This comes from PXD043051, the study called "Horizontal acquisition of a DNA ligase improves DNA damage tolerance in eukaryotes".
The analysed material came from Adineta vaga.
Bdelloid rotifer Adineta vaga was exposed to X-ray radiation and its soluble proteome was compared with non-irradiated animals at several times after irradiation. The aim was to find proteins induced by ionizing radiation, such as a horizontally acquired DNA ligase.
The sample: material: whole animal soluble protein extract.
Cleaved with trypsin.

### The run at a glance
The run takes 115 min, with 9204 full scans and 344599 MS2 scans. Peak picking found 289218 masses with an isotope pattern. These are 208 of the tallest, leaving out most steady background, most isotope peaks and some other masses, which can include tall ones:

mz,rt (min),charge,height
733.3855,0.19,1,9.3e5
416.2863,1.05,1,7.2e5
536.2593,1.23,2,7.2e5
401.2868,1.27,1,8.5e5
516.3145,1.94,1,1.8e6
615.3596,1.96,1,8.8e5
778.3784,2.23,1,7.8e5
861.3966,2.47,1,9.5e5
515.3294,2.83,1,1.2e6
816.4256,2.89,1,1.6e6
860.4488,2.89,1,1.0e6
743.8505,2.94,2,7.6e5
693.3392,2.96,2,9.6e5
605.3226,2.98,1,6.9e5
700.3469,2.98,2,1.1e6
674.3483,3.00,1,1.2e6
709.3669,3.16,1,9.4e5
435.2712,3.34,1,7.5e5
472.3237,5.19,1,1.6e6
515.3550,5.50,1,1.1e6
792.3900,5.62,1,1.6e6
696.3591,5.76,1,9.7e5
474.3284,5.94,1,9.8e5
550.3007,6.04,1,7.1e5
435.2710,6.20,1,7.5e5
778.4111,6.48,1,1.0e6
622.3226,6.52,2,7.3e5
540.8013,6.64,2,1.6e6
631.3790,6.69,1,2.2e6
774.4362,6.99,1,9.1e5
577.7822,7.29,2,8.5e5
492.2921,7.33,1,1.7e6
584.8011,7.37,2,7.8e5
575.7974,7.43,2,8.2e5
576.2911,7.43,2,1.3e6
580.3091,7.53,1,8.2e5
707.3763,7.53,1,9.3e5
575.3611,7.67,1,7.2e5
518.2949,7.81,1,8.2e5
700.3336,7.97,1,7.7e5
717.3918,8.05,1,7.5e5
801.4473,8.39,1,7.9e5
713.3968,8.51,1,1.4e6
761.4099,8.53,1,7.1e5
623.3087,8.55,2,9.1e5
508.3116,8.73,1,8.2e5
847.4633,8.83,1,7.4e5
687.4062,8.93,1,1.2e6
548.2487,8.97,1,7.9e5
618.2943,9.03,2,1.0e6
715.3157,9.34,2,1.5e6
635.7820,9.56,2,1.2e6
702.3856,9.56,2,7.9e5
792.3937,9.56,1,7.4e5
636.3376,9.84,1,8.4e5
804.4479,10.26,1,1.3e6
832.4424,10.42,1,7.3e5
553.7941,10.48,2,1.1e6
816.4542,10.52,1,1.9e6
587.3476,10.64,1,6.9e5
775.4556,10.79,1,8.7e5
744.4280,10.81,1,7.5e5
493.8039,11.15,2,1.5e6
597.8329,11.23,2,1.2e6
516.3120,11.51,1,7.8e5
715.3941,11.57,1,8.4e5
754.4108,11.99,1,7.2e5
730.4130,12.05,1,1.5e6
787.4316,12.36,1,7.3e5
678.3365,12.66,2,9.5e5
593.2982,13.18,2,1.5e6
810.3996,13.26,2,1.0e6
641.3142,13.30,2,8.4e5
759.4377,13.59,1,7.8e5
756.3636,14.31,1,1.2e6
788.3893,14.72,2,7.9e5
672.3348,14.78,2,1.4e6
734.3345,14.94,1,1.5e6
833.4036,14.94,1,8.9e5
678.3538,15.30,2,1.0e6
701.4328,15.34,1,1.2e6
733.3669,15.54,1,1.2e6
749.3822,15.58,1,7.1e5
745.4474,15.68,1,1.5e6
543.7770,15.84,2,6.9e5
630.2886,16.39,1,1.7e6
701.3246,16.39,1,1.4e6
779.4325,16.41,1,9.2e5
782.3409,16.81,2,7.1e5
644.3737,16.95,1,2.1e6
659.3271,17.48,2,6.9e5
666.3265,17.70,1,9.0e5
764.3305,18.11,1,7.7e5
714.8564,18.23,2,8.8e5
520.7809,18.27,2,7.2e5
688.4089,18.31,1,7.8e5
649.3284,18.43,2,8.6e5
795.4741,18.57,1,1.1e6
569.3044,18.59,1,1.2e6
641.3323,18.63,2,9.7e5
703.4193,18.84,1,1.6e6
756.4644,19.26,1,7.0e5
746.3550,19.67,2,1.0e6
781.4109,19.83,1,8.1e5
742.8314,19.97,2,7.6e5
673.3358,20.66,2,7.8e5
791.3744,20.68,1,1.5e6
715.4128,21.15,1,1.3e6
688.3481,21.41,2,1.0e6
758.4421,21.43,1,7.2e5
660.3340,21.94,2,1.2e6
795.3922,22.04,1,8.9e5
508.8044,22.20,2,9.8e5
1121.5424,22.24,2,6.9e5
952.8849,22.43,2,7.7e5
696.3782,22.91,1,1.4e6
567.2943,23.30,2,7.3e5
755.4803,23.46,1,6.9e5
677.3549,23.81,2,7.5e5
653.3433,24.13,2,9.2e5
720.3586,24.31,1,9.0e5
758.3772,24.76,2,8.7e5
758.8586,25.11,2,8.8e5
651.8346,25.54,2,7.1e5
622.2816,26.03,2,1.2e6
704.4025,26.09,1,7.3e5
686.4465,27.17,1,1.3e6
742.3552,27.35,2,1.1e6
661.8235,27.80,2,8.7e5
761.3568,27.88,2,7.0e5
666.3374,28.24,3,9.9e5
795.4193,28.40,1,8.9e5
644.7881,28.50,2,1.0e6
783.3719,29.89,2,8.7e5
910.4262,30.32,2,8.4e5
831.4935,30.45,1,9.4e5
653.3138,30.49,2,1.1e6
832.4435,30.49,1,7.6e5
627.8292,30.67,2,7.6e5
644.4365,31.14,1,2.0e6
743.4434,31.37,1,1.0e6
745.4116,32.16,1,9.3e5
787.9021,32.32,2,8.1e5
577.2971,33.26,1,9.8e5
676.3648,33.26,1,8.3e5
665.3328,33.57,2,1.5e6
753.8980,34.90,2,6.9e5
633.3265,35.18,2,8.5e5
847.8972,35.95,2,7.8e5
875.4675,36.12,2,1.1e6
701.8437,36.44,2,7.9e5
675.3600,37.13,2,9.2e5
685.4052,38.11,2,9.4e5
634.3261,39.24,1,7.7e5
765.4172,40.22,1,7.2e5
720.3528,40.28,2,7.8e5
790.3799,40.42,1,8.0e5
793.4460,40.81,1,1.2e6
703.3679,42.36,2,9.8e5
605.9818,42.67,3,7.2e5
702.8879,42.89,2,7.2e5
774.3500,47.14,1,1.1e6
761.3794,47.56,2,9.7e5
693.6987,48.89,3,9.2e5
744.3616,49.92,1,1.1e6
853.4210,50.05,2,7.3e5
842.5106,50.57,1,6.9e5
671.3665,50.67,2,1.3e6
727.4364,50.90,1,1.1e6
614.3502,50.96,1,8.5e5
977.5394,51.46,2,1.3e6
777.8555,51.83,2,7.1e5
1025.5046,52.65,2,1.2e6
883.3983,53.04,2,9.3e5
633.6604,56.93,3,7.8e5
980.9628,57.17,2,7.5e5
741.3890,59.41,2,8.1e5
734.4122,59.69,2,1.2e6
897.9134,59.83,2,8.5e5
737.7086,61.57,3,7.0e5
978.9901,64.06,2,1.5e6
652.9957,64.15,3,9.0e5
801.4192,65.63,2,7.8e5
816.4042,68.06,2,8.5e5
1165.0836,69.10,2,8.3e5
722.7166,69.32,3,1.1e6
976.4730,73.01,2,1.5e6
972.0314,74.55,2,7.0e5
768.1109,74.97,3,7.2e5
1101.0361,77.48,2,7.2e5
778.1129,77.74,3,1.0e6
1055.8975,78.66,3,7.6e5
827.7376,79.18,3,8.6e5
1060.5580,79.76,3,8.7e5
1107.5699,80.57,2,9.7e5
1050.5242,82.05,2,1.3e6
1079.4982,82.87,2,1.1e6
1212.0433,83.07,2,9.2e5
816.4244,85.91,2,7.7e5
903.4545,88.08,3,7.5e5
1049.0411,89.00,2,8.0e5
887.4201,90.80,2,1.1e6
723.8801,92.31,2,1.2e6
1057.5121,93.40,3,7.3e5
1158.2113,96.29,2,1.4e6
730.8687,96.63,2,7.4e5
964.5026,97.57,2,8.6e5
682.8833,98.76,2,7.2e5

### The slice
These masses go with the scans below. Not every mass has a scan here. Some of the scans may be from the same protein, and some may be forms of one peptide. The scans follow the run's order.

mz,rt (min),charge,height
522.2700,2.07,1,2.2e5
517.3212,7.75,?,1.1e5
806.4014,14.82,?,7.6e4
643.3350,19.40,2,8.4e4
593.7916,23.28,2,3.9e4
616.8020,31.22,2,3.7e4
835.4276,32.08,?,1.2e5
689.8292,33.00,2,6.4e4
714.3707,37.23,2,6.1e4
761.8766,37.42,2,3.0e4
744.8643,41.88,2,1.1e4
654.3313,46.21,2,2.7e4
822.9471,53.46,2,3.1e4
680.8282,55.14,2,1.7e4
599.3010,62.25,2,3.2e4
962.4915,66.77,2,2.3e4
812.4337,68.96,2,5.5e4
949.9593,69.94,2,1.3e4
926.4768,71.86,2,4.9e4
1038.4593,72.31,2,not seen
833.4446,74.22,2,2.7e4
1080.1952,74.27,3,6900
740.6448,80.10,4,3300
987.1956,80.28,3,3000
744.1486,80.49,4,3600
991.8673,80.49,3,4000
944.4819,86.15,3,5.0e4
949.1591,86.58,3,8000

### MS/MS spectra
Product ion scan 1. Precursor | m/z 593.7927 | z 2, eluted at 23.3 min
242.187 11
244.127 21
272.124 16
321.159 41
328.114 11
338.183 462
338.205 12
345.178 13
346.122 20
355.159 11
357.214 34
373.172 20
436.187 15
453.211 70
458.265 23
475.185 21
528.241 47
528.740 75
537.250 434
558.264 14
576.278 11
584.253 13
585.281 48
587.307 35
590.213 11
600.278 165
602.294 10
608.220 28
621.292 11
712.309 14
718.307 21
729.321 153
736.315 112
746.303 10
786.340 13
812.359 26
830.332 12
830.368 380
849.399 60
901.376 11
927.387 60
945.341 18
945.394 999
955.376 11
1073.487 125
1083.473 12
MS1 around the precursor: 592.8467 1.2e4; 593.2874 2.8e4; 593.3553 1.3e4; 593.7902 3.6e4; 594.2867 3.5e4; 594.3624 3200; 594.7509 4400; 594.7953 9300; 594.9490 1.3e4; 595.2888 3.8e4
Matched peaks:
* 338.183 = y2
* 453.211 = y3
* 600.278 = y4
* 729.321 = y5
* 830.368 = y6
* 945.394 = y7
* 1073.487 = y8
* 537.250 = y8 2+
* 242.187 = b2
* 357.214 = b3
* 458.265 = b4
* 587.307 = b5
* 849.399 = b7
* 321.159 = y2-NH3
* 436.187 = y3-NH3
* 812.359 = y6-H2O
* 927.387 = y7-H2O
* 528.241 = y8-H2O 2+
* 528.740 = y8-NH3 2+
* 585.281 = parent-NH3 2+
* 328.114 = int N(+0.98)TE-H2O
* 345.178 = int KN(+0.98)T
* 346.122 = int N(+0.98)TE
Leading candidate: IKN(+0.98)TEFDYR
Est. probability: 0.99
From: Acetyl-coenzyme A synthetase (EDS130_LOCUS8140, A0A814HC23, Adineta ricciae)

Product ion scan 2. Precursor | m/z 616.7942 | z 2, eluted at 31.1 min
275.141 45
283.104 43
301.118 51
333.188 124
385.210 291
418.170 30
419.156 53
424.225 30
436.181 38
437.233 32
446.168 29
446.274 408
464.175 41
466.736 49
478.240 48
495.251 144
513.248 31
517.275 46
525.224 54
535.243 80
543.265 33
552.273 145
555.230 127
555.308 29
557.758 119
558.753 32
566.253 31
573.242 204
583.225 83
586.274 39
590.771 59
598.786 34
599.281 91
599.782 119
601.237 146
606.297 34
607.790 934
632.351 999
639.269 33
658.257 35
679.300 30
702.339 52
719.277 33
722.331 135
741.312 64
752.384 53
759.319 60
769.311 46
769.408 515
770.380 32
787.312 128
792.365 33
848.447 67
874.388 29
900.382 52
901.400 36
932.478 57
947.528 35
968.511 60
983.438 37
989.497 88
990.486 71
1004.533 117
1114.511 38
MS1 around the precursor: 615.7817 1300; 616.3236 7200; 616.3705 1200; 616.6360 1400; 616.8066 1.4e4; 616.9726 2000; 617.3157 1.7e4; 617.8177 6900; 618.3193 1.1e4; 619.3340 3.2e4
Matched peaks:
* 333.188 = y3
* 446.274 = y4
* 632.351 = y5
* 769.408 = y6
* 385.210 = y6 2+
* 932.478 = y7
* 466.736 = y7 2+
* 989.497 = y8
* 495.251 = y8 2+
* 552.273 = y9 2+
* 301.118 = b3
* 464.175 = b4
* 601.237 = b5
* 787.312 = b6
* 752.384 = y6-NH3
* 543.265 = y9-H2O 2+
* 283.104 = b3-H2O
* 446.168 = b4-H2O
* 583.225 = b5-H2O
* 769.311 = b6-H2O
* 983.438 = b8-H2O
* 436.181 = a4
* 573.242 = a5
* 759.319 = a6
* 607.790 = parent-H2O 2+
* 437.233 = int HWI
Leading candidate: ENGYHWITGR
Est. probability: 0.99
From: Acetyl-coenzyme A synthetase (EDS130_LOCUS8140, A0A814HC23, Adineta ricciae)

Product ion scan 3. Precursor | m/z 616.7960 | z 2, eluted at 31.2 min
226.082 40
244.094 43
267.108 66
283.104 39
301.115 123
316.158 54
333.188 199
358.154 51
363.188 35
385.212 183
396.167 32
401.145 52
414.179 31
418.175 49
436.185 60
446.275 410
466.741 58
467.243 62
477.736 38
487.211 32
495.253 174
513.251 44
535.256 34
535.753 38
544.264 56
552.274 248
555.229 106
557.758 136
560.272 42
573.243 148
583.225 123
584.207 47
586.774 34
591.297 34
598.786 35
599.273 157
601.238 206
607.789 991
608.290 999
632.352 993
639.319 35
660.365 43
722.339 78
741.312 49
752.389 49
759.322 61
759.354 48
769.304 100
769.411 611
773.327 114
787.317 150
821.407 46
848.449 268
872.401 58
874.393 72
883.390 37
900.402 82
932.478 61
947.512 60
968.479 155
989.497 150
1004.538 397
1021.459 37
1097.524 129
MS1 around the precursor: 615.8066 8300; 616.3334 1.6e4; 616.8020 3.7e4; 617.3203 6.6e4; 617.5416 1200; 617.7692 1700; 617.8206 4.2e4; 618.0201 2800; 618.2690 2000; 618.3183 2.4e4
Same precursor as scan 2 and at about the same time. The peaks in common include that scan's y5, y6, y6 2+, y7, y7 2+, y8, y8 2+ and y9 2+.
Matched peaks:
* 333.188 = y3
* 446.275 = y4
* 632.352 = y5
* 769.411 = y6
* 385.212 = y6 2+
* 932.478 = y7
* 466.741 = y7 2+
* 989.497 = y8
* 495.253 = y8 2+
* 552.274 = y9 2+
* 244.094 = b2
* 301.115 = b3
* 601.238 = b5
* 787.317 = b6
* 900.402 = b7
* 316.158 = y3-NH3
* 752.389 = y6-NH3
* 226.082 = b2-H2O
* 283.104 = b3-H2O
* 583.225 = b5-H2O
* 584.207 = b5-NH3
* 769.304 = b6-H2O
* 573.243 = a5
* 759.322 = a6
* 607.789 = parent-H2O 2+
* 358.154 = int GYH
* 487.211 = int YHW
* 467.243 = y7 2+ 13C
* 608.290 = parent-H2O 2+ 13C
Leading candidate: ENGYHWITGR
Est. probability: 0.99
From: Acetyl-coenzyme A synthetase (EDS130_LOCUS8140, A0A814HC23, Adineta ricciae)
Another precursor seems to contribute: HEFVMEVTDK/2 at m/z 617.80, with b2 267.108, y3 363.188, b3 414.179, y5 591.297, y6 722.339, b6 773.327, y7 821.407, b7 872.401, y8 968.479, y9 1097.524

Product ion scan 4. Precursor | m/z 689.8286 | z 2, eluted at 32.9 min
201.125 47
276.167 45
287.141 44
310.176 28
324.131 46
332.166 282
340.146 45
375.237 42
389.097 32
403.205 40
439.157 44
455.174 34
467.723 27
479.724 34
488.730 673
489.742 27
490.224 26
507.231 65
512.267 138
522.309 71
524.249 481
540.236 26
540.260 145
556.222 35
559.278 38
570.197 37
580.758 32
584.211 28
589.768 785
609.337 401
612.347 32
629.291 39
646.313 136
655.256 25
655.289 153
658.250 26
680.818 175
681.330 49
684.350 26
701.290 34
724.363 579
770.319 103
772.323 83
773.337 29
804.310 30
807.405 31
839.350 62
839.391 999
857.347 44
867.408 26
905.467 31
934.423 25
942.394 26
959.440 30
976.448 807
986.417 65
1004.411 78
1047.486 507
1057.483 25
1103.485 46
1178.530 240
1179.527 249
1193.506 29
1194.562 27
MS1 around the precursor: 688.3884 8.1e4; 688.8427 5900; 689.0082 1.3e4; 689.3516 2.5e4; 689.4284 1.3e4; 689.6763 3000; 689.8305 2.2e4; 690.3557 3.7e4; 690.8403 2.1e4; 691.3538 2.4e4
Matched peaks:
* 276.167 = y2
* 375.237 = y3
* 522.309 = y4
* 609.337 = y5
* 724.363 = y6
* 839.391 = y7
* 976.448 = y8
* 488.730 = y8 2+
* 1047.486 = y9
* 524.249 = y9 2+
* 1178.530 = y10
* 589.768 = y10 2+
* 646.313 = y11 2+
* 201.125 = b2
* 332.166 = b3
* 403.205 = b4
* 540.260 = b5
* 655.289 = b6
* 770.319 = b7
* 857.347 = b8
* 1004.411 = b9
* 1103.485 = b10
* 479.724 = y8-H2O 2+
* 580.758 = y10-H2O 2+
* 839.350 = b8-H2O
* 986.417 = b9-H2O
* 512.267 = a5
* 680.818 = parent-H2O 2+
* 324.131 = int AHD
* 340.146 = int MAH
* 439.157 = int AHDD
* 455.174 = int MAHD
* 1179.527 = y10 13C
Leading candidate: SLMAHDDSFVTR
Est. probability: 0.99
From: Acetyl-coenzyme A synthetase (EDS130_LOCUS8140, A0A814HC23, Adineta ricciae) (or a close relative)

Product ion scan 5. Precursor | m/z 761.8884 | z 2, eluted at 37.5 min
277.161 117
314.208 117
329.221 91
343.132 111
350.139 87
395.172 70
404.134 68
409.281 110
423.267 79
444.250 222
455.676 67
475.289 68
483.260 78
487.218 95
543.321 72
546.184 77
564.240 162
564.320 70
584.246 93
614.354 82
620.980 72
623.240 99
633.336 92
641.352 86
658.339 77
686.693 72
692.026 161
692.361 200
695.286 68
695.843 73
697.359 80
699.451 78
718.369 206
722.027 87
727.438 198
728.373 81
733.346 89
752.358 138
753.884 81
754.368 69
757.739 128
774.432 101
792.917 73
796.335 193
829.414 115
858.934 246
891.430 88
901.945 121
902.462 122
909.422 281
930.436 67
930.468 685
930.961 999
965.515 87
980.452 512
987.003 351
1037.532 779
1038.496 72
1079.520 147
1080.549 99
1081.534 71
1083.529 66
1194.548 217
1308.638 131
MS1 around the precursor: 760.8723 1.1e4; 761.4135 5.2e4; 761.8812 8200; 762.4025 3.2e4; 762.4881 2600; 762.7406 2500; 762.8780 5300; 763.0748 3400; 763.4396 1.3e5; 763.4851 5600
Matched peaks:
* 564.240 = y4
* 695.286 = y5
* 796.335 = y6
* 909.422 = y7
* 980.452 = y8
* 1079.520 = y9
* 1194.548 = y10
* 718.369 = y12 2+
* 329.221 = b3
* 444.250 = b4
* 543.321 = b5
* 614.354 = b6
* 727.438 = b7
Leading candidate: SKIDVALTMEQC(+57.02)K
Est. probability: 0.99
From: Acetyl-coenzyme A synthetase (EDS130_LOCUS8140, A0A814HC23, Adineta ricciae)

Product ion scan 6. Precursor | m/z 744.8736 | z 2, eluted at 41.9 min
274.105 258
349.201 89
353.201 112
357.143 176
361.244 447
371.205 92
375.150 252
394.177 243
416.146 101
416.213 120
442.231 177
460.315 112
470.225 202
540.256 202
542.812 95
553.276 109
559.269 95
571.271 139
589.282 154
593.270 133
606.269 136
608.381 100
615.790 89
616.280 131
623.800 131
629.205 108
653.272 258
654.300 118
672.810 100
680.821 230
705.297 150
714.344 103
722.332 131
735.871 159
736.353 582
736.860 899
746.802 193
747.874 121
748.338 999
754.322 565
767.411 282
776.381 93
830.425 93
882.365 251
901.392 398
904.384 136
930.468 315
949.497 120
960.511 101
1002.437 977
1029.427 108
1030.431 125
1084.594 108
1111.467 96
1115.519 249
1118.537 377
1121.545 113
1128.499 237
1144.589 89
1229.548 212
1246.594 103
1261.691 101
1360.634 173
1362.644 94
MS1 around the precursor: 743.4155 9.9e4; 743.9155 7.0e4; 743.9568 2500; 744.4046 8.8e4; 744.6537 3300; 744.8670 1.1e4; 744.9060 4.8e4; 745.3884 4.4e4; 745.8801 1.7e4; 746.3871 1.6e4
Matched peaks:
* 361.244 = y3
* 460.315 = y4
* 767.411 = y6
* 930.468 = y7
* 1118.537 = y9
* 1246.594 = y10
* 623.800 = y10 2+
* 1360.634 = y11
* 680.821 = y11 2+
* 371.205 = b3
* 559.269 = b5
* 722.332 = b6
* 882.365 = b7
* 1029.427 = b8
* 1128.499 = b9
* 1229.548 = b10
* 705.297 = b6-NH3
* 1111.467 = b9-NH3
* 606.269 = b10-H2O 2+
* 735.871 = parent-H2O 2+
* 736.353 = parent-NH3 2+
* 736.860 = parent-NH3 2+ 13C
* 1030.431 = b8 13C
Leading candidate: KNQGMYC(+57.02)FVTLK
Est. probability: 0.99
From: Acetyl-coenzyme A synthetase (EDS130_LOCUS8140, A0A814HC23, Adineta ricciae)

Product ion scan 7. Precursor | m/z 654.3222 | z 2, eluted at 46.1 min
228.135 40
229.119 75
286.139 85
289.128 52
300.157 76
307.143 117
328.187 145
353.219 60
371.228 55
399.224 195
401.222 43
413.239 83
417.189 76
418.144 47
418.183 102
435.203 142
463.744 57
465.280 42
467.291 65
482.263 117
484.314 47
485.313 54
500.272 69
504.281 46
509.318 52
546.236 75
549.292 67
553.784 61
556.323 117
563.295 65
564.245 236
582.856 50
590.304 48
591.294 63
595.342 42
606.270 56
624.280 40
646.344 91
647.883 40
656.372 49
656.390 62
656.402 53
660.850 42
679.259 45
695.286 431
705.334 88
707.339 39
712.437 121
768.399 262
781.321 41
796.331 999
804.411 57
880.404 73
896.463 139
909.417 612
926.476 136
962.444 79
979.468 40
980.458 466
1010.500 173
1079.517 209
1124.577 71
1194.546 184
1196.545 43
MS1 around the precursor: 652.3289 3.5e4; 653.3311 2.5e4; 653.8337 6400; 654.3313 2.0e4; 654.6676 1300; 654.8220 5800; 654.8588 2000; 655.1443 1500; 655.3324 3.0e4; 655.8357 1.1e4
Against scan 5, the neutral mass is about 215.13 Da lighter. Recurring here: that scan's y4, y5, y6, y7, y8, y9 and y10. Moved by the same mass: that scan's b4 to 229.119 (b2 here), b5 to 328.187 (b3 here), b6 to 399.224 (b4 here).
Matched peaks:
* 307.143 = y2
* 435.203 = y3
* 564.245 = y4
* 695.286 = y5
* 796.331 = y6
* 909.417 = y7
* 980.458 = y8
* 1079.517 = y9
* 1194.546 = y10
* 229.119 = b2
* 328.187 = b3
* 399.224 = b4
* 417.189 = y3-H2O
* 546.236 = y4-H2O
* 962.444 = y8-H2O
* 595.342 = b6-H2O
* 371.228 = a4
* 286.139 = int DVA
Leading candidate: IDVALTMEQC(+57.02)K
Est. probability: 0.99
From: Acetyl-coenzyme A synthetase (EDS130_LOCUS8140, A0A814HC23, Adineta ricciae)

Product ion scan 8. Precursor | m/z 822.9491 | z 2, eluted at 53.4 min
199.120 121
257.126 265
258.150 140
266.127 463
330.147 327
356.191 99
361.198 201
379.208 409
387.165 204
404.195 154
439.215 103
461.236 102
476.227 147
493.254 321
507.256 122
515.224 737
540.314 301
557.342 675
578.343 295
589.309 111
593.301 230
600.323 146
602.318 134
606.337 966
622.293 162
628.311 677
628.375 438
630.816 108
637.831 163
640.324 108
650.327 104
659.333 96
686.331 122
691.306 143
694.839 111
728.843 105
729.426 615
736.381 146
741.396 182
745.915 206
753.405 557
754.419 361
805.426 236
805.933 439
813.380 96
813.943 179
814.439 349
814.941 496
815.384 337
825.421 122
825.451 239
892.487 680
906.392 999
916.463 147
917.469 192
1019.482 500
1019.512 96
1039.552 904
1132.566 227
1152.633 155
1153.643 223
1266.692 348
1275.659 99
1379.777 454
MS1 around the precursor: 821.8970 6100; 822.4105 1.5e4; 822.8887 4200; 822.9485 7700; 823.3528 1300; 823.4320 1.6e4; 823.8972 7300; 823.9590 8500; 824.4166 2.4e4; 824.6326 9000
Matched peaks:
* 557.342 = y5
* 628.375 = y6
* 729.426 = y7
* 892.487 = y8
* 1039.552 = y9
* 1152.633 = y10
* 1266.692 = y11
* 1379.777 = y12
* 754.419 = y13 2+
* 266.127 = b2
* 379.208 = b3
* 493.254 = b4
* 606.337 = b5
* 753.405 = b6
* 916.463 = b7
* 593.301 = b10 2+
* 540.314 = y5-NH3
* 745.915 = y13-NH3 2+
* 361.198 = b3-H2O
* 476.227 = b4-NH3
* 589.309 = b5-NH3
* 736.381 = b6-NH3
* 578.343 = a5
* 813.943 = parent-H2O 2+
* 814.439 = parent-NH3 2+
* 356.191 = int QIN
* 814.941 = parent-NH3 2+ 13C
Leading candidate: HQINIFYTAPTAIR
Est. probability: 0.99
From: Acetyl-coenzyme A synthetase (EDS130_LOCUS8140, A0A814HC23, Adineta ricciae)

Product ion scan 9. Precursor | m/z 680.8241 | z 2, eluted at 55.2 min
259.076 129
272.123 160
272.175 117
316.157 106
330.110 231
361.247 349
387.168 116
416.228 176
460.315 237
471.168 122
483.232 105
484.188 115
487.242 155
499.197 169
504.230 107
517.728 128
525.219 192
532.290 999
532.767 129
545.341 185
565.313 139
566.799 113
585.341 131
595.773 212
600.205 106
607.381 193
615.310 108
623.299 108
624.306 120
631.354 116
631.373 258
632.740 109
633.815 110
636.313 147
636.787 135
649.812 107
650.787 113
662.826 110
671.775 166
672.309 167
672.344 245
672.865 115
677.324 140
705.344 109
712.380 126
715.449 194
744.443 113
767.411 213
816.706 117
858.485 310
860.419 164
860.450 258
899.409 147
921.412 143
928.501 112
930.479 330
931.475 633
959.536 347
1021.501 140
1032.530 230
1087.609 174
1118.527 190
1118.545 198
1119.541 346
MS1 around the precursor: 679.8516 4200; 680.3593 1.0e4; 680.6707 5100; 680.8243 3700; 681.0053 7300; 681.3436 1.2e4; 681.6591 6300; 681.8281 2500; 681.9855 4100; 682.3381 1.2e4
Relative to scan 6, the neutral mass is about 128.10 Da lighter. Shared peaks include that scan's y3, y4, y6, y7 and y9.
Matched peaks:
* 361.247 = y3
* 460.315 = y4
* 607.381 = y5
* 767.411 = y6
* 930.479 = y7
* 1118.545 = y9
* 672.309 = parent-NH3 2+
Leading candidate: NQGMYC(+57.02)FVTLK
Est. probability: 0.90
From: Acetyl-coenzyme A synthetase (EDS130_LOCUS8140, A0A814HC23, Adineta ricciae)

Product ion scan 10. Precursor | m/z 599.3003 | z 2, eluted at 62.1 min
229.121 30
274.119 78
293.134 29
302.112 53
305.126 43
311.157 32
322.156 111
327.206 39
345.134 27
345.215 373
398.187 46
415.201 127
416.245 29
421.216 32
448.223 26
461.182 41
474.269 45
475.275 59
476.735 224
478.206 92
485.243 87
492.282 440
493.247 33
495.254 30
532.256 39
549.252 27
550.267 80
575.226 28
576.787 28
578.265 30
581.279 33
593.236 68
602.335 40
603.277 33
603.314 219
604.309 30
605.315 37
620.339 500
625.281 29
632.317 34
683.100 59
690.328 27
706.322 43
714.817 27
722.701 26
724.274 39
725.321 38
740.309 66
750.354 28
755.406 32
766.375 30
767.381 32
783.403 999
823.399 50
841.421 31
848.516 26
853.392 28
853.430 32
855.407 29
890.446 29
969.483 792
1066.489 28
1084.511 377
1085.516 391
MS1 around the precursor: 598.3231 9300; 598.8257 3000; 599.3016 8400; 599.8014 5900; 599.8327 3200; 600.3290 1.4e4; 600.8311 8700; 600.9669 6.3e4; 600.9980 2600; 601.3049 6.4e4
Matched peaks:
* 345.215 = y3
* 492.282 = y4
* 620.339 = y5
* 783.403 = y6
* 969.483 = y7
* 485.243 = y7 2+
* 1084.511 = y8
* 229.121 = b2
* 415.201 = b3
* 578.265 = b4
* 706.322 = b5
* 853.392 = b6
* 327.206 = y3-H2O
* 474.269 = y4-H2O
* 602.335 = y5-H2O
* 603.314 = y5-NH3
* 766.375 = y6-NH3
* 476.735 = y7-NH3 2+
* 1066.489 = y8-H2O
* 550.267 = a4
* 274.119 = int DW-CO
* 302.112 = int DW
* 478.206 = int WYQ
* 593.236 = int DWYQ
* 625.281 = int WYQF
* 1085.516 = y8 13C
Leading candidate: LDWYQFPTK
Est. probability: 0.99
From: Acetyl-coenzyme A synthetase (EDS130_LOCUS8140, A0A814HC23, Adineta ricciae)

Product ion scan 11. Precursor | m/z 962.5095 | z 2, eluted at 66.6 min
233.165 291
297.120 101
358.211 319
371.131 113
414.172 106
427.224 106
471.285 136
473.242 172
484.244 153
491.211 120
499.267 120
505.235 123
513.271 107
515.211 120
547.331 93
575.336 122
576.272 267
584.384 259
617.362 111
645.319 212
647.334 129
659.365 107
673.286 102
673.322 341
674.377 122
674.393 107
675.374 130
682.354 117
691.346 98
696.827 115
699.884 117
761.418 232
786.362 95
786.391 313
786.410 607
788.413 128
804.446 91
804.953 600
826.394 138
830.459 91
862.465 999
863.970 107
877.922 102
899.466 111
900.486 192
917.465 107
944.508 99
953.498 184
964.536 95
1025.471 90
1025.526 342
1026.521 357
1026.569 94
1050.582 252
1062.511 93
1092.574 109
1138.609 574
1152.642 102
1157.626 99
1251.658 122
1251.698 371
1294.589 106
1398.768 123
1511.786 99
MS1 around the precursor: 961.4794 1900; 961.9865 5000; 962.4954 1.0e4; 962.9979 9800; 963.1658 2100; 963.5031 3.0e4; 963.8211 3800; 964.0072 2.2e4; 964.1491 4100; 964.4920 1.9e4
Matched peaks:
* 617.362 = y6
* 674.377 = y7
* 761.418 = y8
* 862.465 = y9
* 1025.526 = y10
* 513.271 = y10 2+
* 1138.609 = y11
* 1251.698 = y12
* 1398.768 = y13
* 699.884 = y13 2+
* 804.953 = y15 2+
* 673.322 = b6
* 786.410 = b7
* 953.498 = parent-H2O 2+
* 358.211 = int PLF
* 473.242 = int DPLF
* 584.384 = int PLFIL
* 1026.521 = y10 13C
Leading candidate: AEDPLFILYTSGSTGKPK
Est. probability: 0.99
From: Acetyl-coenzyme A synthetase (EDS130_LOCUS8140, A0A814HC23, Adineta ricciae)

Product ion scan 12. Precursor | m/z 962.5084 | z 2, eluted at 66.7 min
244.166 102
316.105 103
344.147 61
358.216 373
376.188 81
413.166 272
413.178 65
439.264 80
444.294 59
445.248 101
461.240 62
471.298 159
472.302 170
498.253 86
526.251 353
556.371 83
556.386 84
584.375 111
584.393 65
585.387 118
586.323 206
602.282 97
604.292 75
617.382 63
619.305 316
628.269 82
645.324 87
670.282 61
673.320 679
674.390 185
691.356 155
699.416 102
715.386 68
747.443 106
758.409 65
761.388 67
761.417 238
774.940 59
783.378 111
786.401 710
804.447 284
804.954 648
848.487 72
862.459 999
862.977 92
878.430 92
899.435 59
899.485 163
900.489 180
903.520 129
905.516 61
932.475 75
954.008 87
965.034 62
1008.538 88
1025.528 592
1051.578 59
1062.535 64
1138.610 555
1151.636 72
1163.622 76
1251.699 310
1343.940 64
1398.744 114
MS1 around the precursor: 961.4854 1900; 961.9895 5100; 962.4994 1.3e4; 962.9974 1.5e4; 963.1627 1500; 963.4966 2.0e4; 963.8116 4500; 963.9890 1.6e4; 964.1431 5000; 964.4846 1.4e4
Same precursor as scan 11 and at about the same time. Recurring here: that scan's y7, y8, y9, y10, y11, y12, y13 and y15 2+.
Matched peaks:
* 244.166 = y2
* 674.390 = y7
* 761.417 = y8
* 862.459 = y9
* 1025.528 = y10
* 1138.610 = y11
* 1251.699 = y12
* 1398.744 = y13
* 804.954 = y15 2+
* 413.166 = b4
* 526.251 = b5
* 673.320 = b6
* 786.401 = b7
* 899.485 = b8
* 1062.535 = b9
* 498.253 = a5
* 645.324 = a6
* 758.409 = a7
* 954.008 = parent-NH3 2+
* 358.216 = int PLF
* 471.298 = int PLFI
* 747.443 = int PLFILY
* 900.489 = b8 13C
Leading candidate: AEDPLFILYTSGSTGKPK
Est. probability: 0.99
From: Acetyl-coenzyme A synthetase (EDS130_LOCUS8140, A0A814HC23, Adineta ricciae)

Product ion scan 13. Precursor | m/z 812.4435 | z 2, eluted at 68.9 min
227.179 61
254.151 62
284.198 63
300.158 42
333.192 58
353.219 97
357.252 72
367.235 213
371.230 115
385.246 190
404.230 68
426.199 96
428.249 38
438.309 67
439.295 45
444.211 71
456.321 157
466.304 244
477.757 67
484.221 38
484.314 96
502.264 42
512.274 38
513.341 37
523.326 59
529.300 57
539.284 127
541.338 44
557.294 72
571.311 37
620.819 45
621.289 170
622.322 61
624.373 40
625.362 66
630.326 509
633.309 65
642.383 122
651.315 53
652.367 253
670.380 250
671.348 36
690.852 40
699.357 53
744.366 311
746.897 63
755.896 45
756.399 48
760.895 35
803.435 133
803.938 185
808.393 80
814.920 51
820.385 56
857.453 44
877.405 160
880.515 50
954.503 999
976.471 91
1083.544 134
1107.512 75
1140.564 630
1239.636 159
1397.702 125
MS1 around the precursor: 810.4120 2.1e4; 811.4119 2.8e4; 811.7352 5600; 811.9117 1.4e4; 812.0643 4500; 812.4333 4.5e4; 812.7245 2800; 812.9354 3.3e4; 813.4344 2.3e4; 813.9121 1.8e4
Matched peaks:
* 333.192 = y2
* 404.230 = y3
* 630.326 = y5
* 744.366 = y6
* 857.453 = y7
* 954.503 = y8
* 477.757 = y8 2+
* 1083.544 = y9
* 1140.564 = y10
* 1239.636 = y11
* 1397.702 = y13
* 699.357 = y13 2+
* 755.896 = y14 2+
* 227.179 = b2
* 284.198 = b3
* 385.246 = b4
* 484.314 = b5
* 541.338 = b6
* 670.380 = b7
* 880.515 = b9
* 690.852 = y13-NH3 2+
* 746.897 = y14-H2O 2+
* 367.235 = b4-H2O
* 466.304 = b5-H2O
* 523.326 = b6-H2O
* 652.367 = b7-H2O
* 357.252 = a4
* 456.321 = a5
* 513.341 = a6
* 642.383 = a7
* 803.435 = parent-H2O 2+
* 803.938 = parent-NH3 2+
* 371.230 = int LGTV
* 484.221 = int PEAW
* 622.322 = int PINPEA
* 756.399 = y14 2+ 13C
Leading candidate: ILGTVGEPINPEAWK
Est. probability: 0.99
From: Acetyl-coenzyme A synthetase (EDS130_LOCUS8140, A0A814HC23, Adineta ricciae)

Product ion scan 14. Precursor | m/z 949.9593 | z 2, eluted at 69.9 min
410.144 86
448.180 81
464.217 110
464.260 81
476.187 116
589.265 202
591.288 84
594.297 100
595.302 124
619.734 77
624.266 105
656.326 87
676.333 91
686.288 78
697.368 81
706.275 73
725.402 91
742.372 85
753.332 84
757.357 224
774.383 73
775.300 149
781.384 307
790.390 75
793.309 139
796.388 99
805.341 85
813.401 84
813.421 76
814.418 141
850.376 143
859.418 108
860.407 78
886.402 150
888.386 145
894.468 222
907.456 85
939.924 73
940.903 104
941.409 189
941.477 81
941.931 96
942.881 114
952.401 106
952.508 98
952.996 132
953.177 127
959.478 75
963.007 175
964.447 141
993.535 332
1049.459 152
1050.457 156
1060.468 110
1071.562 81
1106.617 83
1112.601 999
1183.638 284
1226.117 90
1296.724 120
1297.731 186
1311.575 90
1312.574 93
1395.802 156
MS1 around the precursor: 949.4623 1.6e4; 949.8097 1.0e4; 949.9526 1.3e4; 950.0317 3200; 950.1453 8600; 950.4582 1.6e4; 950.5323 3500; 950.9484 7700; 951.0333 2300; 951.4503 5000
Matched peaks:
* 781.384 = y7
* 894.468 = y8
* 993.535 = y9
* 1106.617 = y10
* 476.187 = b4
* 793.309 = b7
* 775.300 = b7-H2O
* 888.386 = b8-H2O
Leading candidate: ISDC(+57.02)ESTIVITSDFGVR
Est. probability: 0.90
From: Acetyl-coenzyme A synthetase (EDS130_LOCUS8140, A0A814HC23, Adineta ricciae)

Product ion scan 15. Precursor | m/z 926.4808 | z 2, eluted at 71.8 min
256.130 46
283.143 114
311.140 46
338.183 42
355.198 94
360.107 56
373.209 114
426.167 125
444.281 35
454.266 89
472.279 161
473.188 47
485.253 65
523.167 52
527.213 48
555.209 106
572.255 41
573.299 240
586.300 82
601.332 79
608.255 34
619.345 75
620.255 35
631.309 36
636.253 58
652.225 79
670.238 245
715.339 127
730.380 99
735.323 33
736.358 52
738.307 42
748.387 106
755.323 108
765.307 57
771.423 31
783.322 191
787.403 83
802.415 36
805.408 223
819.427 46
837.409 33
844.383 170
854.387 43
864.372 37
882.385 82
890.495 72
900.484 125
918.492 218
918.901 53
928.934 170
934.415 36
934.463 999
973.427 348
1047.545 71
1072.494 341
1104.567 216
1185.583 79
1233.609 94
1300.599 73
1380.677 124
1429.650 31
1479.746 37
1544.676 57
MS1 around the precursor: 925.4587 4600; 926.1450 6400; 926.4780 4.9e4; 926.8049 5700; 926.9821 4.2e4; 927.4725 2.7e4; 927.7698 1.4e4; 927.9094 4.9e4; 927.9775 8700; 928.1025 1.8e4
Matched peaks:
* 573.299 = y5
* 736.358 = y6
* 837.409 = y7
* 934.463 = y8
* 1047.545 = y9
* 1104.567 = y10
* 1233.609 = y11
* 1380.677 = y12
* 1479.746 = y13
* 373.209 = b4
* 472.279 = b5
* 619.345 = b6
* 748.387 = b7
* 805.408 = b8
* 918.492 = b9
* 256.130 = b3-H2O
* 355.198 = b4-H2O
* 454.266 = b5-H2O
* 601.332 = b6-H2O
* 730.380 = b7-H2O
* 787.403 = b8-H2O
* 900.484 = b9-H2O
* 444.281 = a5
* 890.495 = a9
Leading candidate: ATTVVFEGIPTYPDVSR
Est. probability: 0.99
From: Acetyl-coenzyme A synthetase (EDS130_LOCUS8140, A0A814HC23, Adineta ricciae)

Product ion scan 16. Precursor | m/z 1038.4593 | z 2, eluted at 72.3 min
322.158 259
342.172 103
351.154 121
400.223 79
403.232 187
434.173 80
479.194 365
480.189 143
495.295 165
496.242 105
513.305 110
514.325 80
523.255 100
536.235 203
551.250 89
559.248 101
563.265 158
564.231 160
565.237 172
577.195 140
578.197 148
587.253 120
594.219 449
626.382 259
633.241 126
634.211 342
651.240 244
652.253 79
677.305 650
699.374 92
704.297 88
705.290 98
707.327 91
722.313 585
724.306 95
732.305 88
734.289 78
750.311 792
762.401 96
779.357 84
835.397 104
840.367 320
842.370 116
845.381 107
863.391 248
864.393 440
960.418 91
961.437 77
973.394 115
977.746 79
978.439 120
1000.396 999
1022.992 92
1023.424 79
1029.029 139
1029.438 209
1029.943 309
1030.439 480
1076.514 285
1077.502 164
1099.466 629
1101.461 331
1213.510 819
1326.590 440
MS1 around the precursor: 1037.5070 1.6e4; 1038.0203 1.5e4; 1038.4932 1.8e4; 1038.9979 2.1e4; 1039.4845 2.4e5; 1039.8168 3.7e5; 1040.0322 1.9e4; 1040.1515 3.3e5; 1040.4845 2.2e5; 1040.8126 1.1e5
Matched peaks:
* 403.232 = y3
* 563.265 = y4
* 677.305 = y5
* 840.367 = y6
* 1000.396 = y7
* 1099.466 = y8
* 1213.510 = y9
* 1326.590 = y10
* 479.194 = b3
* 594.219 = b4
* 651.240 = b5
* 750.311 = b6
* 863.391 = b7
* 1076.514 = b9
* 732.305 = b6-H2O
* 845.381 = b7-H2O
* 960.418 = b8-NH3
* 322.158 = a2
* 722.313 = a6
* 835.397 = a7
* 1029.438 = parent-H2O 2+
* 1029.943 = parent-NH3 2+
* 1030.439 = parent-NH3 2+ 13C
Leading candidate: W(+15.99)FEDGVLNVC(+57.02)YNC(+57.02)LDR
Est. probability: 0.50
Not ruled out: W(+15.99)FEDGVLNVC(+57.02)YNC(+57.02)IDR, 0.20
From: Acetyl-coenzyme A synthetase (EDS130_LOCUS8140, A0A814HC23, Adineta ricciae), if the peptide is right

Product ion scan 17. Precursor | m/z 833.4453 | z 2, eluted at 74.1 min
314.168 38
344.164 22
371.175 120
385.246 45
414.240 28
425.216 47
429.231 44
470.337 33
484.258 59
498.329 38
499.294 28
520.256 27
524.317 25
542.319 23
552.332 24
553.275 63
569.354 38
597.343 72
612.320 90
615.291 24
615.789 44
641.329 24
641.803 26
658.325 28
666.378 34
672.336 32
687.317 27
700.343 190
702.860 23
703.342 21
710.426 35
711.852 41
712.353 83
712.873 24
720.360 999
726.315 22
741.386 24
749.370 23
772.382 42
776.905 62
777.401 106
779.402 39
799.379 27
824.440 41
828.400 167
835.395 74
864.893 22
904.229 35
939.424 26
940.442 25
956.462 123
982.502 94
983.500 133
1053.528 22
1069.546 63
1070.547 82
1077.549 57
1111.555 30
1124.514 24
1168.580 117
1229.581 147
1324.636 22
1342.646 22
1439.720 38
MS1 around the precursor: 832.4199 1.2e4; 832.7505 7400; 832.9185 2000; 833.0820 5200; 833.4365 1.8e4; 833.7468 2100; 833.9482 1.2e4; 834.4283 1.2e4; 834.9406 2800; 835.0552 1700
Matched peaks:
* 658.325 = y5
* 772.382 = y6
* 982.502 = y8
* 1111.555 = y9
* 1168.580 = y10
* 641.329 = y11 2+
* 1439.720 = y13
* 720.360 = y13 2+
* 776.905 = y14 2+
* 385.246 = b4
* 498.329 = b5
* 344.164 = y2-NH3
* 711.852 = y13-NH3 2+
* 666.378 = b7-H2O
* 824.440 = parent-H2O 2+
* 777.401 = y14 2+ 13C
Leading candidate: ILGTIGEPINPEAWR
Est. probability: 0.90
From: a variant or close relative of Acetyl-coenzyme A synthetase (EDS130_LOCUS8140, A0A814HC23, Adineta ricciae)

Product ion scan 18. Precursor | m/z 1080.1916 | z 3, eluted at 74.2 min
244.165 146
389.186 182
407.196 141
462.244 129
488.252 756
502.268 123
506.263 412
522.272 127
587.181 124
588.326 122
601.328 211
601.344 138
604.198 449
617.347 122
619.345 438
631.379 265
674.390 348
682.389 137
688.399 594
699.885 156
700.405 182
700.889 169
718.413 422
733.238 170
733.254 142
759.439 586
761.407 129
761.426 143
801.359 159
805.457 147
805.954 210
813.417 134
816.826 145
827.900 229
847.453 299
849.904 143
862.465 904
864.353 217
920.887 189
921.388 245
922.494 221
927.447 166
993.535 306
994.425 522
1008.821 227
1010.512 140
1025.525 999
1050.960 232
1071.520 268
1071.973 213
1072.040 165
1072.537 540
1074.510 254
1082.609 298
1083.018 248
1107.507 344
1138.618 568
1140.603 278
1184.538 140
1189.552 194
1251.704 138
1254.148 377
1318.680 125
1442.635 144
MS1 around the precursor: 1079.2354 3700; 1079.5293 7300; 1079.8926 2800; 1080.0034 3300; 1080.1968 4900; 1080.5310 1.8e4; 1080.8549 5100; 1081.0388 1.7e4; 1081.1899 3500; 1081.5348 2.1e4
Matched peaks: none
Leading candidate: unknown

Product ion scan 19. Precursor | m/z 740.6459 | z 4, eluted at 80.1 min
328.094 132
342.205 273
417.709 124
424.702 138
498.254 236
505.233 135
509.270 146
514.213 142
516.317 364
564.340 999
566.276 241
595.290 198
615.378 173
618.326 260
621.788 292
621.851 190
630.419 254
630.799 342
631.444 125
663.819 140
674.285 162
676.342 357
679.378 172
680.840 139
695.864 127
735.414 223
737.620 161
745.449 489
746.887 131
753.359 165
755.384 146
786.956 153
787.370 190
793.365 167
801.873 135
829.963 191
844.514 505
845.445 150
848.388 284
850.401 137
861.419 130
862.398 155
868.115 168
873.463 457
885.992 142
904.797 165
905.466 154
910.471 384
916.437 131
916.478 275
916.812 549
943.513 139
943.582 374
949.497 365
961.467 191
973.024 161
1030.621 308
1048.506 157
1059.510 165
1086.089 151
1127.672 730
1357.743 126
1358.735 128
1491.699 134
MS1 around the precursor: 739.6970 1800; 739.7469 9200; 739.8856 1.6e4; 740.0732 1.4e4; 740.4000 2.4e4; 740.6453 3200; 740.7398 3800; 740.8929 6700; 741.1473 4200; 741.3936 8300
Matched peaks:
* 630.419 = y5
* 745.449 = y6
* 844.514 = y7
* 943.582 = y8
* 1030.621 = y9
* 1127.672 = y10
* 564.340 = y10 2+
* 621.851 = y11 2+
* 735.414 = y13 2+
* 885.992 = y16 2+
* 943.513 = y17 2+
* 873.463 = y24 3+
* 916.478 = y25 3+
* 949.497 = y26 3+
* 342.205 = b3
* 509.270 = b9 2+
* 595.290 = b11 2+
* 498.254 = int PSVVD
* 676.342 = int PDVHNL
* 916.812 = y25 3+ 13C
Leading candidate: IVEPDVHNLGDISTLNDPSVVDELIKK
Est. probability: 0.99
From: a variant or close relative of Acetyl-coenzyme A synthetase (EDS130_LOCUS8140, A0A814HC23, Adineta ricciae)

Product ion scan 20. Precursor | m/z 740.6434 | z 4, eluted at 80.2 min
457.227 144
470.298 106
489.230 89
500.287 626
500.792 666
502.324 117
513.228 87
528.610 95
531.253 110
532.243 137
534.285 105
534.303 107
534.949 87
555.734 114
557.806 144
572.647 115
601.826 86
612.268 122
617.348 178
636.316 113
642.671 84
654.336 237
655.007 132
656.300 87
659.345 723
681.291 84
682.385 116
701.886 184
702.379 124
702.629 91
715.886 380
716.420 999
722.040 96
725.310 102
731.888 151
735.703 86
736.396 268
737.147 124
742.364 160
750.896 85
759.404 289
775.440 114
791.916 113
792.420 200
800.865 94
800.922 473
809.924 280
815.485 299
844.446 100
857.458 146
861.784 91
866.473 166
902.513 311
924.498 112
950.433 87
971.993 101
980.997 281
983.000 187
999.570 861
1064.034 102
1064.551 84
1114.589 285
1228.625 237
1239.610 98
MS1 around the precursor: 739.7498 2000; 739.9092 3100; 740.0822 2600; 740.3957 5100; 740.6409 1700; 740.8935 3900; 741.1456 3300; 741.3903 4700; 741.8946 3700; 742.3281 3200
Matched peaks:
* 502.324 = y4
* 617.348 = y5
* 716.420 = y6
* 815.485 = y7
* 902.513 = y8
* 999.570 = y9
* 500.287 = y9 2+
* 1114.589 = y10
* 557.806 = y10 2+
* 1228.625 = y11
* 470.298 = b4
* 682.385 = b6
* 601.826 = b11 2+
* 659.345 = b12 2+
* 715.886 = b13 2+
* 759.404 = b14 2+
* 809.924 = b15 2+
* 866.473 = b16 2+
* 980.997 = b18 2+
* 654.336 = b18 3+
* 750.896 = b14-NH3 2+
* 800.922 = b15-H2O 2+
* 857.458 = b16-H2O 2+
* 971.993 = b18-H2O 2+
* 1064.034 = b20-H2O 2+
* 1064.551 = b20-NH3 2+
* 736.396 = parent-NH3 4+
* 457.227 = int VDEL
* 500.792 = y9 2+ 13C
Leading candidate: KIVEPDVHNLGDISTLNDPSVVDELIK
Est. probability: 0.99
From: a variant or close relative of Acetyl-coenzyme A synthetase (EDS130_LOCUS8140, A0A814HC23, Adineta ricciae)

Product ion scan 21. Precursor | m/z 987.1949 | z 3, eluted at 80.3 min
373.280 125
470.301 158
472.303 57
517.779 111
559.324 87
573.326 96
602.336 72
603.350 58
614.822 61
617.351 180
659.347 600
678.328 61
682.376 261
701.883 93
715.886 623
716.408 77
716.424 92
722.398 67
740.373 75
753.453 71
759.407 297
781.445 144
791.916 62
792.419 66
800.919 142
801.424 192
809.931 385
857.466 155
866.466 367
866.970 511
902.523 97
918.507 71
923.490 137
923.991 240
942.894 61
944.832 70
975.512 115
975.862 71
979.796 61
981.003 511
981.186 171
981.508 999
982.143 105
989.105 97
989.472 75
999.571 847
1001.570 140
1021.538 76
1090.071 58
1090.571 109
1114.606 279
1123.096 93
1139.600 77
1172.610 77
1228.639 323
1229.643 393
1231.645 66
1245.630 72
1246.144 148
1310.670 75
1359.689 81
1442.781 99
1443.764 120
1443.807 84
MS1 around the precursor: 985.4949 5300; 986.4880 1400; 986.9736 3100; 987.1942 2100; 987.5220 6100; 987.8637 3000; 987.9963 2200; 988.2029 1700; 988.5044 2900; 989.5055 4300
Same neutral mass as scan 20, at another charge and at about the same time. The peaks in common include that scan's b16 2+, b18 2+, y5, y6, y8, y9, y10 and y11.
Matched peaks:
* 373.280 = y3
* 617.351 = y5
* 716.424 = y6
* 902.523 = y8
* 999.571 = y9
* 1114.606 = y10
* 1228.639 = y11
* 614.822 = y11 2+
* 1442.781 = y13
* 1021.538 = y19 2+
* 1090.071 = y20 2+
* 1139.600 = y21 2+
* 1245.630 = y23 2+
* 1359.689 = y25 2+
* 470.301 = b4
* 682.376 = b6
* 781.445 = b7
* 918.507 = b8
* 573.326 = b10 2+
* 659.347 = b12 2+
* 715.886 = b13 2+
* 759.407 = b14 2+
* 809.931 = b15 2+
* 866.466 = b16 2+
* 923.490 = b17 2+
* 981.003 = b18 2+
* 1229.643 = b23 2+
* 800.919 = b15-H2O 2+
* 801.424 = b15-NH3 2+
* 857.466 = b16-H2O 2+
* 753.453 = a7
* 981.186 = parent-H2O 3+
* 981.508 = parent-NH3 3+
* 866.970 = b16 2+ 13C
* 923.991 = b17 2+ 13C
* 1090.571 = y20 2+ 13C
Leading candidate: KIVEPDVHNLGDISTLNDPSVVDELIK
Est. probability: 0.99
From: a variant or close relative of Acetyl-coenzyme A synthetase (EDS130_LOCUS8140, A0A814HC23, Adineta ricciae)

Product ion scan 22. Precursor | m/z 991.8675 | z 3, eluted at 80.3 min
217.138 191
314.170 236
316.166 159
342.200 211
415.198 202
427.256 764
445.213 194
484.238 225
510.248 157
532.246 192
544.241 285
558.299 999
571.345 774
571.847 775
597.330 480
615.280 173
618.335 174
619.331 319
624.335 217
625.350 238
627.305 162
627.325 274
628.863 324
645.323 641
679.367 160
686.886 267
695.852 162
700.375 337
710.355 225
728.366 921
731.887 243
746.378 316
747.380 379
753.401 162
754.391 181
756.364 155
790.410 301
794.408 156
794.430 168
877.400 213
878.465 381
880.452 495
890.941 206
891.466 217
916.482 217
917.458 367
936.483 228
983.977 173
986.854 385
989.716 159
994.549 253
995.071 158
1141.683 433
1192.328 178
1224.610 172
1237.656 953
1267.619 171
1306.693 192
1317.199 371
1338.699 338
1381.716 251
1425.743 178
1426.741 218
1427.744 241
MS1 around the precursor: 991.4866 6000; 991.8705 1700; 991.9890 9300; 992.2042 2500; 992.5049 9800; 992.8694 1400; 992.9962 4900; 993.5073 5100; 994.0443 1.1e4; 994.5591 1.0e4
Matched peaks:
* 1141.683 = y10
* 571.345 = y10 2+
* 628.863 = y11 2+
* 342.200 = b3
* 790.410 = b7
* 571.847 = y10 2+ 13C
Leading candidate: IVEPDVHNLGDISTLNDPSVVEELIKK
Est. probability: 0.60
From: Acetyl-coenzyme A synthetase (EDS130_LOCUS8140, A0A814HC23, Adineta ricciae), if the peptide is right

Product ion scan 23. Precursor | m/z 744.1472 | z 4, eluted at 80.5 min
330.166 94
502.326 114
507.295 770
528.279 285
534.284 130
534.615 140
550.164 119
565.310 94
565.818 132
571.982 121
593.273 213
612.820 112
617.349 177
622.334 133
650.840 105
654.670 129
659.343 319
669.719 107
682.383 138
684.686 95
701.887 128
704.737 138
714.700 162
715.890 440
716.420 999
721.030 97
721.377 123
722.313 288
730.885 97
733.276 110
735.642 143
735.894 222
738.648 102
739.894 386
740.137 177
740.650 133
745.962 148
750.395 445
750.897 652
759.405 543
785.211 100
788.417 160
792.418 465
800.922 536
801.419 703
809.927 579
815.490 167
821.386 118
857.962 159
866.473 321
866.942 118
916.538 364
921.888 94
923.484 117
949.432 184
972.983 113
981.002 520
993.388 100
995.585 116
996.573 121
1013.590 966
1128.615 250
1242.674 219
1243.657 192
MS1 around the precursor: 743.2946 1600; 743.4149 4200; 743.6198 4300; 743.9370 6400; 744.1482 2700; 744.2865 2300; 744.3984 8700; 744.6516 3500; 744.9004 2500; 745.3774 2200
Matched peaks:
* 502.326 = y4
* 916.538 = y8
* 1013.590 = y9
* 507.295 = y9 2+
* 1128.615 = y10
* 1242.674 = y11
* 682.383 = b6
* 659.343 = b12 2+
* 715.890 = b13 2+
* 759.405 = b14 2+
* 809.927 = b15 2+
* 866.473 = b16 2+
* 923.484 = b17 2+
* 981.002 = b18 2+
* 995.585 = y9-H2O
* 996.573 = y9-NH3
* 612.820 = y11-H2O 2+
* 1243.657 = y23-H2O 2+
* 650.840 = b12-NH3 2+
* 750.395 = b14-H2O 2+
* 750.897 = b14-NH3 2+
* 800.922 = b15-H2O 2+
* 801.419 = b15-NH3 2+
* 857.962 = b16-NH3 2+
* 739.894 = parent-NH3 4+
Leading candidate: KIVEPDVHNLGDISTLNDPSVVEELIK
Est. probability: 0.90
From: Acetyl-coenzyme A synthetase (EDS130_LOCUS8140, A0A814HC23, Adineta ricciae)

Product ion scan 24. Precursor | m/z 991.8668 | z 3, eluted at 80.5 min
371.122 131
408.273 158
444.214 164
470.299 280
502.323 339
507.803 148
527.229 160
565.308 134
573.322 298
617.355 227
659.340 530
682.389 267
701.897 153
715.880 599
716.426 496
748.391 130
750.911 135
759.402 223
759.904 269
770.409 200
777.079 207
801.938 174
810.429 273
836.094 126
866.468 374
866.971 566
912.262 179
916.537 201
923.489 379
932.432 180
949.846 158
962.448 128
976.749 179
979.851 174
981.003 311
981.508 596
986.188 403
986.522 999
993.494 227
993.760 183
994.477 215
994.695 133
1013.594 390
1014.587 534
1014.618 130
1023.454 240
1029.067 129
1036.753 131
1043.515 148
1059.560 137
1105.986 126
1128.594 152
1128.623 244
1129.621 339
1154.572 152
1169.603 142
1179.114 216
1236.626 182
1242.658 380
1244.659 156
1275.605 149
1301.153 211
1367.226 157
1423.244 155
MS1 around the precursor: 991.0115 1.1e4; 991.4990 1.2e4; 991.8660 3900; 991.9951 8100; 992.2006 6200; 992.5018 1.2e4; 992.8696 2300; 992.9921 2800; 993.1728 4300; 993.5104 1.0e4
The same neutral mass as scan 23, at another charge and at about the same time. Shared peaks include scan 23's b16 2+, b17 2+, b18 2+, y4, y8, y9, y10 and y11.
Matched peaks:
* 502.323 = y4
* 916.537 = y8
* 1013.594 = y9
* 1128.623 = y10
* 1242.658 = y11
* 1423.244 = y26 2+
* 470.299 = b4
* 682.389 = b6
* 573.322 = b10 2+
* 659.340 = b12 2+
* 715.880 = b13 2+
* 759.402 = b14 2+
* 866.468 = b16 2+
* 923.489 = b17 2+
* 981.003 = b18 2+
* 1236.626 = b23 2+
* 1301.153 = b24 2+
* 1128.594 = b10-NH3
* 986.188 = parent-NH3 3+
* 759.904 = b14 2+ 13C
* 866.971 = b16 2+ 13C
* 981.508 = b18 2+ 13C
* 986.522 = parent-NH3 3+ 13C
* 1129.621 = y10 13C
Leading candidate: KIVEPDVHNLGDISTLNDPSVVEELIK
Est. probability: 0.99
From: Acetyl-coenzyme A synthetase (EDS130_LOCUS8140, A0A814HC23, Adineta ricciae)

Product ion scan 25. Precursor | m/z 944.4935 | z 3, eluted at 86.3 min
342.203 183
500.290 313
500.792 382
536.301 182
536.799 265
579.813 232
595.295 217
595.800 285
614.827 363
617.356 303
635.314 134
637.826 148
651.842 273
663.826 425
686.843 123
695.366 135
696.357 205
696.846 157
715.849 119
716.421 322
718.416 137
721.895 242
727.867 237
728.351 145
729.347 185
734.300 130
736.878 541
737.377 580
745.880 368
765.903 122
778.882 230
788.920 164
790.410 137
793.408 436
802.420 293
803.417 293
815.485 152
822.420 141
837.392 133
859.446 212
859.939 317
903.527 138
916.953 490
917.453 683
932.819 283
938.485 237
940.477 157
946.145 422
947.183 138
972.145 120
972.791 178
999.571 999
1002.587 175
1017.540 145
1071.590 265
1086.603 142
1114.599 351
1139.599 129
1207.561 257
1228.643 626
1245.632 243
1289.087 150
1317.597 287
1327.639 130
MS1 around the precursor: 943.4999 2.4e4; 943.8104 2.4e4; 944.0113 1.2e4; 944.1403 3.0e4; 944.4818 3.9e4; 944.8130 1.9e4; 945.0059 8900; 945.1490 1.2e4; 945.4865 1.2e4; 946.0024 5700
Compared with scan 20, this peptide measures about 128.09 Da lighter. Recurring here: that scan's y5, y6, y7, y9, y9 2+, y10 and y11. Moved by the same mass, divided by the ion's charge: that scan's b4 to 342.203 (b3 here), b12 2+ to 595.295 (b11 2+ here), b13 2+ to 651.842 (b12 2+ here), b15 2+ to 745.880 (b14 2+ here), b16 2+ to 802.420 (b15 2+ here).
Matched peaks:
* 617.356 = y5
* 716.421 = y6
* 815.485 = y7
* 999.571 = y9
* 500.290 = y9 2+
* 1114.599 = y10
* 1228.643 = y11
* 614.827 = y11 2+
* 721.895 = y13 2+
* 1139.599 = y21 2+
* 1245.632 = y23 2+
* 342.203 = b3
* 790.410 = b7
* 1017.540 = b9
* 595.295 = b11 2+
* 651.842 = b12 2+
* 745.880 = b14 2+
* 802.420 = b15 2+
* 859.446 = b16 2+
* 916.953 = b17 2+
* 686.843 = b13-NH3 2+
* 736.878 = b14-H2O 2+
* 793.408 = b15-H2O 2+
* 938.485 = parent-H2O 3+
* 500.792 = y9 2+ 13C
* 595.800 = b11 2+ 13C
* 737.377 = b14-H2O 2+ 13C
* 917.453 = b17 2+ 13C
Leading candidate: IVEPDVHNLGDISTLNDPSVVDELIK
Est. probability: 0.99
From: a variant or close relative of Acetyl-coenzyme A synthetase (EDS130_LOCUS8140, A0A814HC23, Adineta ricciae)

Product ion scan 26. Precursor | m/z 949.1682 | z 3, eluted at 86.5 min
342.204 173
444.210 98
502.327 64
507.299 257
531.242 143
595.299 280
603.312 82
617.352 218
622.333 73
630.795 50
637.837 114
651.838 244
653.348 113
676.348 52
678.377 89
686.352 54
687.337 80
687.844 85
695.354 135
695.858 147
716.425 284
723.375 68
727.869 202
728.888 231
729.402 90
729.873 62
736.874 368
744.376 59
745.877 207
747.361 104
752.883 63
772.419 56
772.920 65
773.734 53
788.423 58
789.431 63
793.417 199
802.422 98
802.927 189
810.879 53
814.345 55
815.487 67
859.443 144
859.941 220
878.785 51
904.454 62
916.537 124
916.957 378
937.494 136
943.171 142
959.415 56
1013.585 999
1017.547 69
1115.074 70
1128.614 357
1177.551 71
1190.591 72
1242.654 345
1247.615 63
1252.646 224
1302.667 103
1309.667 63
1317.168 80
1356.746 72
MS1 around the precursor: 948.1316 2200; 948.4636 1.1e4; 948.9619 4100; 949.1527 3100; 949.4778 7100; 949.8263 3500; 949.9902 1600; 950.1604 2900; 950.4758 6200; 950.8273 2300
Relative to scan 23, the neutral mass is about 128.08 Da lighter. Recurring here: that scan's y4, y8, y9, y9 2+, y10 and y11. Moved by the same mass, divided by the ion's charge: that scan's b12 2+ to 595.299 (b11 2+ here), b13 2+ to 651.838 (b12 2+ here), b14 2+ to 695.354 (b13 2+ here), b15 2+ to 745.877 (b14 2+ here), b16 2+ to 802.422 (b15 2+ here).
Matched peaks:
* 502.327 = y4
* 916.537 = y8
* 1013.585 = y9
* 507.299 = y9 2+
* 1128.614 = y10
* 1242.654 = y11
* 678.377 = y12 2+
* 728.888 = y13 2+
* 772.419 = y14 2+
* 1252.646 = y23 2+
* 1317.168 = y24 2+
* 342.204 = b3
* 653.348 = b6
* 904.454 = b8
* 1017.547 = b9
* 595.299 = b11 2+
* 1302.667 = b12
* 651.838 = b12 2+
* 695.354 = b13 2+
* 745.877 = b14 2+
* 802.422 = b15 2+
* 859.443 = b16 2+
* 916.957 = b17 2+
* 444.210 = b8-NH3 2+
* 686.352 = b13-H2O 2+
* 736.874 = b14-H2O 2+
* 793.417 = b15-H2O 2+
* 943.171 = parent-H2O 3+
* 695.858 = b13 2+ 13C
* 772.920 = y14 2+ 13C
* 802.927 = b15 2+ 13C
* 859.941 = b16 2+ 13C
Leading candidate: IVEPDVHNLGDISTLNDPSVVEELIK
Est. probability: 0.99
From: Acetyl-coenzyme A synthetase (EDS130_LOCUS8140, A0A814HC23, Adineta ricciae)

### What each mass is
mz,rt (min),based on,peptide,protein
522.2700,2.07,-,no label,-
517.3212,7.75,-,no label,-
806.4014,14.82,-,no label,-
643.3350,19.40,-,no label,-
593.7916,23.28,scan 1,IKN(+0.98)TEFDYR,Acetyl-coenzyme A synthetase (A0A814HC23)
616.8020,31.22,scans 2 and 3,ENGYHWITGR,Acetyl-coenzyme A synthetase (A0A814HC23)
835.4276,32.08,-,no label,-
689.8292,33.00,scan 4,SLMAHDDSFVTR,Acetyl-coenzyme A synthetase (A0A814HC23) (or a close relative)
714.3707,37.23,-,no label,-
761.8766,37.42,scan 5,SKIDVALTMEQC(+57.02)K,Acetyl-coenzyme A synthetase (A0A814HC23)
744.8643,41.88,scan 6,KNQGMYC(+57.02)FVTLK,Acetyl-coenzyme A synthetase (A0A814HC23)
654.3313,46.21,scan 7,IDVALTMEQC(+57.02)K,Acetyl-coenzyme A synthetase (A0A814HC23)
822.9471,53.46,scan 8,HQINIFYTAPTAIR,Acetyl-coenzyme A synthetase (A0A814HC23)
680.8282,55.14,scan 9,NQGMYC(+57.02)FVTLK,Acetyl-coenzyme A synthetase (A0A814HC23)
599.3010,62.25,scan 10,LDWYQFPTK,Acetyl-coenzyme A synthetase (A0A814HC23)
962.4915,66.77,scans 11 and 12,AEDPLFILYTSGSTGKPK,Acetyl-coenzyme A synthetase (A0A814HC23)
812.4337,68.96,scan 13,ILGTVGEPINPEAWK,Acetyl-coenzyme A synthetase (A0A814HC23)
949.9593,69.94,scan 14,ISDC(+57.02)ESTIVITSDFGVR,Acetyl-coenzyme A synthetase (A0A814HC23)
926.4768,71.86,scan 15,ATTVVFEGIPTYPDVSR,Acetyl-coenzyme A synthetase (A0A814HC23)
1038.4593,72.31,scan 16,W(+15.99)FEDGVLNVC(+57.02)YNC(+57.02)LDR (uncertain),"Acetyl-coenzyme A synthetase (A0A814HC23), if the peptide is right"
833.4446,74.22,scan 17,ILGTIGEPINPEAWR,a variant or close relative of Acetyl-coenzyme A synthetase (A0A814HC23)
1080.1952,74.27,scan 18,no label,-
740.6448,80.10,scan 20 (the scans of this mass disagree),KIVEPDVHNLGDISTLNDPSVVDELIK,a variant or close relative of Acetyl-coenzyme A synthetase (A0A814HC23)
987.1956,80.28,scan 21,KIVEPDVHNLGDISTLNDPSVVDELIK,a variant or close relative of Acetyl-coenzyme A synthetase (A0A814HC23)
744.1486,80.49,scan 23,KIVEPDVHNLGDISTLNDPSVVEELIK,Acetyl-coenzyme A synthetase (A0A814HC23)
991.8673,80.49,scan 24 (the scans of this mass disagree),KIVEPDVHNLGDISTLNDPSVVEELIK,Acetyl-coenzyme A synthetase (A0A814HC23)
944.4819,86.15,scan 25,IVEPDVHNLGDISTLNDPSVVDELIK,a variant or close relative of Acetyl-coenzyme A synthetase (A0A814HC23)
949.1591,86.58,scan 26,IVEPDVHNLGDISTLNDPSVVEELIK,Acetyl-coenzyme A synthetase (A0A814HC23)

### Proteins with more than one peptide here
- Scans 1, 2, 3, 4, 5, 6, 7, 8, 9, 10, 11, 12, 13, 14, 15, 17, 19, 20, 21, 23, 24, 25 and 26: 19 peptides of Acetyl-coenzyme A synthetase (EDS130_LOCUS8140, A0A814HC23, Adineta ricciae) or of its close relatives. Scans 16 and 22 may belong here too.